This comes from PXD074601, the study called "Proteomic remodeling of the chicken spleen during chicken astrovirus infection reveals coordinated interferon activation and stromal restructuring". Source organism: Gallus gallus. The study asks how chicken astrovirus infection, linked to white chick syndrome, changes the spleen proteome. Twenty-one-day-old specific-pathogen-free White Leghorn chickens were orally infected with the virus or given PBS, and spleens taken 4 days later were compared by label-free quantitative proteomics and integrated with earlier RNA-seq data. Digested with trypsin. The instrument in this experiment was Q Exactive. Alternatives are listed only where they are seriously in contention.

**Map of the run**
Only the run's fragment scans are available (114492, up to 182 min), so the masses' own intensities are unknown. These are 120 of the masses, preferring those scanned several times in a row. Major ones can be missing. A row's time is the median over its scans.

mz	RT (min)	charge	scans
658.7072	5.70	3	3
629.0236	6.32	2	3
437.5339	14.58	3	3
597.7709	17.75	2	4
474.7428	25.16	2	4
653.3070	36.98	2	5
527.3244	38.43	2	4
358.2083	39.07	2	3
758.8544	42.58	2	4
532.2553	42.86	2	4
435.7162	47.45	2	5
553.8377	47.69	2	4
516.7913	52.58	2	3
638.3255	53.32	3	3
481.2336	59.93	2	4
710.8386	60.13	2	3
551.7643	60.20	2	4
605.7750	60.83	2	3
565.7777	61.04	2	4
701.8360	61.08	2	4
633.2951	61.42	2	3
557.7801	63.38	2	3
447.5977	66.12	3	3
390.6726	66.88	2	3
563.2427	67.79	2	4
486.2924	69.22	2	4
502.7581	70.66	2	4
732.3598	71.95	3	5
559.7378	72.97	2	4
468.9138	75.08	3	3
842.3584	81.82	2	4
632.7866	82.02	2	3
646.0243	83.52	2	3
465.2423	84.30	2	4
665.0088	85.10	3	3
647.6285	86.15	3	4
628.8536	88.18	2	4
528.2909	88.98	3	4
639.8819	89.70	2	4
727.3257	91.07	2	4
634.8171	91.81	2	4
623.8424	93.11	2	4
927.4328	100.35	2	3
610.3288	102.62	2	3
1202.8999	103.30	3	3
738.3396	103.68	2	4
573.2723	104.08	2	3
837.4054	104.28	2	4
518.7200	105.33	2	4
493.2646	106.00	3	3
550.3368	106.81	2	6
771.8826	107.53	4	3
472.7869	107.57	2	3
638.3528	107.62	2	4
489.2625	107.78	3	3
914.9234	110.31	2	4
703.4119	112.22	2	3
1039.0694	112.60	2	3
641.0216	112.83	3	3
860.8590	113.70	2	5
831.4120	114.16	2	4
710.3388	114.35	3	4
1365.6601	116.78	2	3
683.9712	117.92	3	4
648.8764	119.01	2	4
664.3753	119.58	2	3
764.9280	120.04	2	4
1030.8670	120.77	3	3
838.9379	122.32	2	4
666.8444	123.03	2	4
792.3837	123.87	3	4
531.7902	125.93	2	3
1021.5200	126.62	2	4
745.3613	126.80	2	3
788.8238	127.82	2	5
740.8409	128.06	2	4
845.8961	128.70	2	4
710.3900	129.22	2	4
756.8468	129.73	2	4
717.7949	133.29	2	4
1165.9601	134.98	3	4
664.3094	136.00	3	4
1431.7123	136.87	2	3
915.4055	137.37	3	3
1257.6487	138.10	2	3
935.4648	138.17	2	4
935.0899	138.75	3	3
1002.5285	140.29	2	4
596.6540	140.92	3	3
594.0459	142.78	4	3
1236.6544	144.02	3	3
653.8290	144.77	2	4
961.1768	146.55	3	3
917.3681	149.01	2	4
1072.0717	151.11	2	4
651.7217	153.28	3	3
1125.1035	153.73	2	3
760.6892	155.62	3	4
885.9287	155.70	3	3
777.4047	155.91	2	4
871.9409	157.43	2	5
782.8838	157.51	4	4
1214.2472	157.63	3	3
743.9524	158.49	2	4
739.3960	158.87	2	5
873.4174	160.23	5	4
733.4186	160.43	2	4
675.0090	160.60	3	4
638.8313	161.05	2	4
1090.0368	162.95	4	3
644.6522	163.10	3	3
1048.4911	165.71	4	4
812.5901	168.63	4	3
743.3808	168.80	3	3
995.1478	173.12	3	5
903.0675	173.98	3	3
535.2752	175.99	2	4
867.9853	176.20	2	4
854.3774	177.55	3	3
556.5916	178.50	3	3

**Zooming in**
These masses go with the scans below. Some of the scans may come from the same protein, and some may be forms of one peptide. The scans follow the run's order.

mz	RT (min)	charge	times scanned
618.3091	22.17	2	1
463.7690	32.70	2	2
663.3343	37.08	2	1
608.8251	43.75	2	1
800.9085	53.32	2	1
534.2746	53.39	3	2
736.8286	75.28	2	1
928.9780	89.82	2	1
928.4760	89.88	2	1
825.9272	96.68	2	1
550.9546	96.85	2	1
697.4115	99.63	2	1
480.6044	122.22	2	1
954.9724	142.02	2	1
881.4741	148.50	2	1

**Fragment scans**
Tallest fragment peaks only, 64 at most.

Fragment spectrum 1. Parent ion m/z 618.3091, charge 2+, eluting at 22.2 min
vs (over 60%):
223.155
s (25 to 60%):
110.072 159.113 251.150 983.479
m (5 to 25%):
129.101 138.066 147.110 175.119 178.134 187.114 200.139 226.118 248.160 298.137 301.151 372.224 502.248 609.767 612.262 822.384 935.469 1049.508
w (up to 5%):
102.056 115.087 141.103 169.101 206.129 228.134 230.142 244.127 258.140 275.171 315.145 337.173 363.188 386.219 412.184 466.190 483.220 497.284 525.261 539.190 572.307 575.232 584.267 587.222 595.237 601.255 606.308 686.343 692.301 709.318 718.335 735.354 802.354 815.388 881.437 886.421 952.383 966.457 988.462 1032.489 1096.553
Top candidate: SVNISEDKDTK - 0.99
From: Trafficking protein particle complex subunit 8 (TRAPPC8, A0A8V0XGW0)
Matched peaks:
102.056  E immonium
147.110  y1
159.113  a2
248.160  y2
301.151  b3
363.188  y3
525.261  y9++
606.308  y5
735.354  y6
822.384  y7
935.469  y8
988.462  b9
1032.489  y9-NH3
1049.508  y9

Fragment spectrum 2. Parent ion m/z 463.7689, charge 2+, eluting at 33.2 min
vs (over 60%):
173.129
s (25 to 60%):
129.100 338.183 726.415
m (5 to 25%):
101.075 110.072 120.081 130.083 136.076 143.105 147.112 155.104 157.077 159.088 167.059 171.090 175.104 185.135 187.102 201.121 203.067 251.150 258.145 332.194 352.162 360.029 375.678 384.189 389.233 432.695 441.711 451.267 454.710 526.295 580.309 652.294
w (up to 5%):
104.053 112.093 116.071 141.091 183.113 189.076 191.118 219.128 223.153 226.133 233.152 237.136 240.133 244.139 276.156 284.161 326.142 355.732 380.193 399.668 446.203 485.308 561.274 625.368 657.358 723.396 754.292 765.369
Top candidate: TVTVHLEK - 0.99
From: Nuclear migration protein nudC (NUDC, Q5ZIN1)
Matched peaks:
110.072  H immonium
129.100  y1-H2O
130.083  y1-NH3
147.112  y1
173.129  a2
183.113  b2-H2O
201.121  b2
258.145  y2-H2O
276.156  y2
284.161  b3-H2O
338.183  internal TVH
380.193  internal HLE
389.233  y3
451.267  internal TVHL
526.295  y4
625.368  y5
726.415  y6

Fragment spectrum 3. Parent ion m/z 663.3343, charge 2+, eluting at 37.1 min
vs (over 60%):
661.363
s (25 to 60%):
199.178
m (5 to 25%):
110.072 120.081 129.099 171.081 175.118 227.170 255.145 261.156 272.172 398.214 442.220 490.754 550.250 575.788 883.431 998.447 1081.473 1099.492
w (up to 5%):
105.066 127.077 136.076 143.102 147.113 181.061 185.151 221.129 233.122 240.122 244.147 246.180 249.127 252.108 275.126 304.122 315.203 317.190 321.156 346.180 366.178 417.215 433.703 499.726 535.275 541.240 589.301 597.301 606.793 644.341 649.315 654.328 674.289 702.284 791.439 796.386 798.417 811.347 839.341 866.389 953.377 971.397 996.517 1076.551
Top candidate: LITDSFNHHNK - 0.99
From: Nuclear migration protein nudC (NUDC, Q5ZIN1)
Matched peaks:
110.072  H immonium
120.081  F immonium
147.113  y1
199.178  a2
261.156  y2
398.214  y3
433.703  y7-NH3++
499.726  y8++
535.275  y4
541.240  y9-H2O++
550.250  y9++
606.793  y10++
649.315  y5
654.328  precursor-H2O++
796.386  y6
866.389  y7-NH3
998.447  y8
1081.473  y9-H2O
1099.492  y9

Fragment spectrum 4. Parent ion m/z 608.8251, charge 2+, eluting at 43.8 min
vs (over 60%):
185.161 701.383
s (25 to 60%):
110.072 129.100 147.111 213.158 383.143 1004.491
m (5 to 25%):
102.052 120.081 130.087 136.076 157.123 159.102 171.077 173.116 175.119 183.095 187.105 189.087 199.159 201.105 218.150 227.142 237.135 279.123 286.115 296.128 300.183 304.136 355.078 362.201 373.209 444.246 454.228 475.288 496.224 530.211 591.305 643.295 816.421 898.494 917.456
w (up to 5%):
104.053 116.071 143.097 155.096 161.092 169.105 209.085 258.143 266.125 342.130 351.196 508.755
Top candidate: LVSTDPEINTK - 0.99
From: Nuclear migration protein nudC (NUDC, Q5ZIN1)
Matched peaks:
130.087  y1-NH3
147.111  y1
161.092  internal ST-CO
171.077  internal ST-H2O
185.161  a2
189.087  internal ST
213.158  b2
342.130  internal DPE
351.196  y6++
362.201  y3
454.228  internal PEIN
475.288  y4
701.383  y6
816.421  y7
917.456  y8
1004.491  y9

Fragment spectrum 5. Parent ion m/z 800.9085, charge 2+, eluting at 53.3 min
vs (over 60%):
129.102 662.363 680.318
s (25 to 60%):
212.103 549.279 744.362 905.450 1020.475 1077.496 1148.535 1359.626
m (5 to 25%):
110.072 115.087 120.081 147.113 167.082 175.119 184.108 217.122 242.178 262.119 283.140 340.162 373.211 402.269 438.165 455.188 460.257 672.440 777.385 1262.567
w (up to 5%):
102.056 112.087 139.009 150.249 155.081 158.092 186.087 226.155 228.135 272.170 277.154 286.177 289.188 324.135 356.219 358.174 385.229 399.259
Top candidate: LKPNAGN[+0.9840]GADLPNYR - 0.99
From: Nuclear migration protein nudC (NUDC, Q5ZIN1)
Matched peaks:
112.087  R-NH3 immonium
158.092  y1-NH3
175.119  y1
184.108  internal PN-CO
186.087  internal NA
212.103  internal PN
226.155  internal KP
283.140  internal PNA
340.162  internal PNAG
455.188  internal PNAGN[+0.9840]
549.279  y4
662.363  y5
680.318  y13++
744.362  y14++
777.385  y6
905.450  y8
1020.475  y9
1077.496  y10
1148.535  y11
1262.567  y12
1359.626  y13

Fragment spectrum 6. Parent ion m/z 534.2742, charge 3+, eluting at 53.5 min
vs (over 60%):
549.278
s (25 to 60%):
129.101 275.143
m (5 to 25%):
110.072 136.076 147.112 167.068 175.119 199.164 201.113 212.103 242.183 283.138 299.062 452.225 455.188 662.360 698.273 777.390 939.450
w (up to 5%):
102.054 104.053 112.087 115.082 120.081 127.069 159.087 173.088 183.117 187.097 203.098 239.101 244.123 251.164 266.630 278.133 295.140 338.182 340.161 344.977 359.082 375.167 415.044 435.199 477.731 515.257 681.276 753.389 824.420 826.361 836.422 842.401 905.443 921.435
Same neutral mass as scan 5, at another charge and at about the same time. Recurring here: that scan's y1, y4, y5, y6 and y8.
Top candidate: LKPNAGN[+0.9840]GADLPNYR - 0.80; or LKPN[+0.9840]AGNGADLPNYR - 0.15
Positional isomers that this scan does not fully resolve.
From: Nuclear migration protein nudC (NUDC, Q5ZIN1)
Matched peaks for the leading candidate:
112.087  R-NH3 immonium
136.076  Y immonium
175.119  y1
212.103  internal PN
242.183  b2
266.630  y4-NH3++
275.143  y4++
283.138  internal PNA
338.182  y2
340.161  internal PNAG
375.167  internal PNY
435.199  y3-NH3
452.225  y3
455.188  internal PNAGN[+0.9840]
549.278  y4
662.360  y5
753.389  b8
777.390  y6
824.420  b9
905.443  y8
921.435  b10-H2O
939.450  b10

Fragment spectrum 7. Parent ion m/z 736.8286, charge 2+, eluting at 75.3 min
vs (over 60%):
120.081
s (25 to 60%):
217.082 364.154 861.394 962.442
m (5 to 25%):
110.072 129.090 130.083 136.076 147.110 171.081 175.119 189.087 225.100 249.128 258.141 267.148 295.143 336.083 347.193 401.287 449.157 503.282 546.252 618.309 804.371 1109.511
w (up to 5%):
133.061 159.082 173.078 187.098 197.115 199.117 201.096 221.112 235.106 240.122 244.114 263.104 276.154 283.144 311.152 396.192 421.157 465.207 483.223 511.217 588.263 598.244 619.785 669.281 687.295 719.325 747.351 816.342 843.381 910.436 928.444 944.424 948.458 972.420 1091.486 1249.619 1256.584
Top candidate: TDFFTGGEDGVAEK - 0.99
From: Nuclear migration protein nudC (NUDC, Q5ZIN1)
Matched peaks:
120.081  F immonium
147.110  y1
189.087  a2
217.082  b2
235.106  internal DF-CO
263.104  internal DF
267.148  internal FF-CO
276.154  y2
295.143  internal FF
347.193  y3
364.154  b3
396.192  internal FFT
483.223  a4
503.282  y5
511.217  b4
546.252  y11-H2O++
618.309  y6
619.785  y12-H2O++
669.281  b6
747.351  y7
804.371  y8
843.381  y9-H2O
861.394  y9
944.424  y10-H2O
962.442  y10
1109.511  y11
1256.584  y12

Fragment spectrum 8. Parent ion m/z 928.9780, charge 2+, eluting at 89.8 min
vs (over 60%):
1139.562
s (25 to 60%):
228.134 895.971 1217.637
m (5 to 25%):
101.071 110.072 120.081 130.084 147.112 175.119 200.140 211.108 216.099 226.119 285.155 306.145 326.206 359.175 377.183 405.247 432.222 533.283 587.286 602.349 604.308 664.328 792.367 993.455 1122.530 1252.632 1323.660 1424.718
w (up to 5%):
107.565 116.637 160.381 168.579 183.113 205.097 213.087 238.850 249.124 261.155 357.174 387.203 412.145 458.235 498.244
Top candidate: NLGFTAIPLHGQMSQNK as its M+1 isotope - 0.99
From: Probable ATP-dependent RNA helicase DDX47 (DDX47, Q5ZLB0)
Matched peaks:
101.071  Q immonium
110.072  H immonium
120.081  F immonium
130.084  y1-NH3
147.112  y1
200.140  a2
205.097  internal GF
211.108  b2-NH3
216.099  internal SQ
228.134  b2
249.124  internal FT
261.155  y2
285.155  b3
306.145  internal GFT
377.183  internal GFTA
432.222  b4
458.235  y4-H2O
533.283  internal PLHGQ
587.286  b6-NH3
604.308  b6
792.367  y7
1122.530  y10-NH3
1139.562  y10
1252.632  y11
1323.660  y12
1424.718  y13

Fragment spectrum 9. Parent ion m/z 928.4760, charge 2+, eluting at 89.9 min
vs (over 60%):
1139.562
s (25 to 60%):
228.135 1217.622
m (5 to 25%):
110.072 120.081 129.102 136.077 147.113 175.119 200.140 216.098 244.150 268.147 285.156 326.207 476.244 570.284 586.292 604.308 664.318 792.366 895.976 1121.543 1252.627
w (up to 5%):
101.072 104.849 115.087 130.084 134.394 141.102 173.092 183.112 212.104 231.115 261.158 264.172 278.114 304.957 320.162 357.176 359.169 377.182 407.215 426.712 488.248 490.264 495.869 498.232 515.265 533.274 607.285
Top candidate: NLGFTAIPLHGQMSQNK - 0.99
From: Probable ATP-dependent RNA helicase DDX47 (DDX47, Q5ZLB0)
Matched peaks:
101.072  Q immonium
110.072  H immonium
120.081  F immonium
129.102  y1-H2O
147.113  y1
173.092  internal TA
200.140  a2
216.098  internal SQ
228.135  b2
261.158  y2
285.156  b3
320.162  internal FTA
377.182  internal GFTA
476.244  y4
515.265  b5-H2O
533.274  b5
570.284  y10++
586.292  b6-H2O
604.308  b6
607.285  y5
792.366  y7
1121.543  y10-H2O
1139.562  y10
1252.627  y11

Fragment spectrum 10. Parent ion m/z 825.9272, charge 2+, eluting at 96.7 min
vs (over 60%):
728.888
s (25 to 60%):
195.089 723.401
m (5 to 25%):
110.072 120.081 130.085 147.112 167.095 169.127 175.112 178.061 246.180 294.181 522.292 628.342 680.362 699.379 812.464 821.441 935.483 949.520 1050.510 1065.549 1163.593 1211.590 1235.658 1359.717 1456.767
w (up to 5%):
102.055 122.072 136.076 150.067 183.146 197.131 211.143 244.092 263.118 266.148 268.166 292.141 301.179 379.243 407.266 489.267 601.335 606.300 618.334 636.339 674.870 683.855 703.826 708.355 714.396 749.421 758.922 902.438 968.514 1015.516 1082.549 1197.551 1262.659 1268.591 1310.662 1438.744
Top candidate: GHPPVIDGELFNEVK - 0.99
From: Nuclear migration protein nudC (NUDC, Q5ZIN1)
Matched peaks:
102.055  E immonium
110.072  H immonium
120.081  F immonium
130.085  y1-NH3
147.112  y1
167.095  a2
195.089  b2
244.092  internal NE
246.180  y2
292.141  b3
294.181  internal PPV
407.266  internal PPVI
489.267  y4
522.292  internal PPVID
636.339  y5
680.362  y12++
728.888  y13++
749.421  y6
902.438  b9
935.483  y8
1015.516  b10
1050.510  y9
1163.593  y10
1262.659  y11
1359.717  y12
1438.744  y13-H2O
1456.767  y13

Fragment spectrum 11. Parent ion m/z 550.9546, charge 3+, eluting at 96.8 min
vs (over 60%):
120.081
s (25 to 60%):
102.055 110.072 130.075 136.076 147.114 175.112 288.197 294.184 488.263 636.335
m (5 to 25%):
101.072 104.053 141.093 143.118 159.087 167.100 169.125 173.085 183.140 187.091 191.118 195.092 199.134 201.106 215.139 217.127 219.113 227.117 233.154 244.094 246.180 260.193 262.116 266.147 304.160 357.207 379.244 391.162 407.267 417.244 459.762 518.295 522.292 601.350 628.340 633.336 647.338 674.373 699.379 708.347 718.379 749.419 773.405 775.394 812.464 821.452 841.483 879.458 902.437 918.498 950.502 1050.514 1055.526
Same neutral mass as scan 10, in a different charge state and at about the same time. Shared peaks include scan 10's b9, y1, y2, y5, y6 and y9.
Top candidate: GHPPVIDGELFNEVK - 0.98
From: Nuclear migration protein nudC (NUDC, Q5ZIN1)
Matched peaks:
102.055  E immonium
110.072  H immonium
120.081  F immonium
147.114  y1
246.180  y2
294.184  internal PPV
357.207  y3-H2O
391.162  internal FNE
407.267  internal PPVI
488.263  b5
522.292  internal PPVID
601.350  b6
636.335  y5
749.419  y6
773.405  b8
902.437  b9
1050.514  y9
Probably co-isolated: MAPLGIDHIAPNIER (3+), giving y2 304.160, y3 417.244, y5 628.340, y6 699.379, y7 812.464

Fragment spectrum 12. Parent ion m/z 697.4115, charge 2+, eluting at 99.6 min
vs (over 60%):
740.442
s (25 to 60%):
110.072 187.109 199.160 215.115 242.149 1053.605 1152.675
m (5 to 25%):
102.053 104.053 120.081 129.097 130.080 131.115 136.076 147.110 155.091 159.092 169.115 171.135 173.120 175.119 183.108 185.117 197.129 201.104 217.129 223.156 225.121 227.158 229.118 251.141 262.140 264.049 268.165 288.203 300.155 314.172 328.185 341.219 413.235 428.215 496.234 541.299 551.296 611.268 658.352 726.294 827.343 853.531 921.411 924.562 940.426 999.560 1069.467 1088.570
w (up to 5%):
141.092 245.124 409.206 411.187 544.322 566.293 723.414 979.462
Top candidate: IQVEAIPVALQGR - 0.99
From: Probable ATP-dependent RNA helicase DDX47 (DDX47, Q5ZLB0)
Matched peaks:
175.119  y1
215.115  y2-NH3
225.121  b2-NH3
242.149  b2
268.165  internal PVA
300.155  internal VEA
314.172  internal EAI
341.219  b3
428.215  internal QVEA
541.299  b5
544.322  y5
723.414  y7-NH3
740.442  y7
853.531  y8
924.562  y9
1053.605  y10
1152.675  y11

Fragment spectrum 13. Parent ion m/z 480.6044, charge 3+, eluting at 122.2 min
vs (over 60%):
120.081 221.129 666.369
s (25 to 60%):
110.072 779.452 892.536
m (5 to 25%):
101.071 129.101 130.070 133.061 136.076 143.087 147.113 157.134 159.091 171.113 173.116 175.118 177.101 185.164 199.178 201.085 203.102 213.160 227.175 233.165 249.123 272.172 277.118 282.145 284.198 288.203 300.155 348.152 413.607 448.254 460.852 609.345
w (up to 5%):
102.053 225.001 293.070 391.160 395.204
Top candidate: TFEAVLLGSLHPR - 0.99
From: Exosome complex component RRP46 (EXOSC5, A0A8V0XXJ3)
Matched peaks:
110.072  H immonium
120.081  F immonium
171.113  internal AV
175.118  y1
185.164  internal VL-CO
201.085  internal EA
213.160  internal VL
221.129  a2
227.175  internal LL
249.123  b2
272.172  y2
277.118  internal FE
282.145  internal EAV-H2O
284.198  internal AVL
300.155  internal EAV
395.204  internal GSLH
609.345  y5
666.369  y6
779.452  y7
892.536  y8

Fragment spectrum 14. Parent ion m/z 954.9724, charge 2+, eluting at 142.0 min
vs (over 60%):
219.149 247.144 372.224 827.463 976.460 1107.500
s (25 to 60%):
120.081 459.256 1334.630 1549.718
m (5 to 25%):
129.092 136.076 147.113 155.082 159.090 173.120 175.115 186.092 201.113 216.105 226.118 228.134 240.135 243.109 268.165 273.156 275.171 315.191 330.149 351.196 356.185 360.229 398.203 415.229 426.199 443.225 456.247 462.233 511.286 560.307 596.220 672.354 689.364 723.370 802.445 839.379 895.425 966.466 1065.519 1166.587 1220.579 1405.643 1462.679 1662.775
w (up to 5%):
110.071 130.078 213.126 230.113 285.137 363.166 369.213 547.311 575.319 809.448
Top candidate: FVLSGANIMC[+45.9877]PGLTSPGAK - 0.99
From: Malignant T-cell-amplified sequence 1 (MCTS1, Q5ZI42)
Matched peaks:
120.081  F immonium
147.113  y1
155.082  internal PG
219.149  a2
226.118  internal PGA
228.134  internal NI
243.109  internal GAN
247.144  b2
268.165  internal PGL
275.171  y3
360.229  b3
369.213  internal PGLT
372.224  y4
456.247  internal PGLTS
459.256  y5
560.307  y6
575.319  b6
689.364  b7
802.445  b8
809.448  y9-H2O
827.463  y9
976.460  y10
1107.500  y11
1220.579  y12
1334.630  y13
1462.679  y15
1549.718  y16

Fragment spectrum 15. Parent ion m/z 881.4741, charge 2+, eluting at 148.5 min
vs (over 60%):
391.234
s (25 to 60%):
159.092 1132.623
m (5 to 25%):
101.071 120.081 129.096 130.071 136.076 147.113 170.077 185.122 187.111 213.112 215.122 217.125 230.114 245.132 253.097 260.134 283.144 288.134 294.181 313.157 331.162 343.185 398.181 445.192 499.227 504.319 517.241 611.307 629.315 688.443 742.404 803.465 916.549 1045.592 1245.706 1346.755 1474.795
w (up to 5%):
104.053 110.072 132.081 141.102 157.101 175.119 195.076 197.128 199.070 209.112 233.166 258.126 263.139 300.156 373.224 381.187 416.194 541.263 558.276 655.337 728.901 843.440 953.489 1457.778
Top candidate: WTQTLSELDLAIPFK - 0.99
From: Nuclear migration protein nudC (NUDC, Q5ZIN1)
Matched peaks:
101.071  Q immonium
120.081  F immonium
147.113  y1
159.092  W immonium
230.114  internal TQ
288.134  b2
294.181  y2
300.156  internal DLA
331.162  internal TQT
373.224  y3-H2O
391.234  y3
398.181  b3-H2O
416.194  b3
445.192  internal SELD
499.227  b4-H2O
504.319  y4
517.241  b4
688.443  y6
728.901  y13-H2O++
803.465  y7
916.549  y8
1045.592  y9
1132.623  y10
1245.706  y11
1346.755  y12
1457.778  y13-NH3

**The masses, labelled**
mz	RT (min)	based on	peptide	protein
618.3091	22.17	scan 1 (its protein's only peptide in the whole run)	SVNISEDKDTK	TRAPPC8 (rests on one peptide)
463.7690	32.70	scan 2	TVTVHLEK	NUDC
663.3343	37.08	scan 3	LITDSFNHHNK	NUDC
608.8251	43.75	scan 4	LVSTDPEINTK	NUDC
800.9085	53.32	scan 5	LKPNAGN[+0.9840]GADLPNYR	NUDC
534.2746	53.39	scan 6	LKPNAGN[+0.9840]GADLPNYR (site uncertain)	NUDC
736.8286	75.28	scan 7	TDFFTGGEDGVAEK	NUDC
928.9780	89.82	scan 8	NLGFTAIPLHGQMSQNK as its M+1 isotope	DDX47
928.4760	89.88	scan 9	NLGFTAIPLHGQMSQNK	DDX47
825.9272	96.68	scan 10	GHPPVIDGELFNEVK	NUDC
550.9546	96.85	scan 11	GHPPVIDGELFNEVK	NUDC
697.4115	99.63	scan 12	IQVEAIPVALQGR	DDX47
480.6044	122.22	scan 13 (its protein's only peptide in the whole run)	TFEAVLLGSLHPR	EXOSC5 (rests on one peptide)
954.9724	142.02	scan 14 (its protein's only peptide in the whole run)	FVLSGANIMC[+45.9877]PGLTSPGAK	MCTS1 (rests on one peptide)
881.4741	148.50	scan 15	WTQTLSELDLAIPFK	NUDC

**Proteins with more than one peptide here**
- Scans 2, 3, 4, 5, 6, 7, 10, 11 and 15: 7 peptides of Nuclear migration protein nudC (NUDC, Q5ZIN1). These scans cover residues 45-69, 169-198, 223-237, 250-257 and 267-277 of its 341 residues.
- Scans 8, 9 and 12: 2 peptides of Probable ATP-dependent RNA helicase DDX47 (DDX47, Q5ZLB0). These scans cover residues 51-63 and 286-302 of its 453 residues.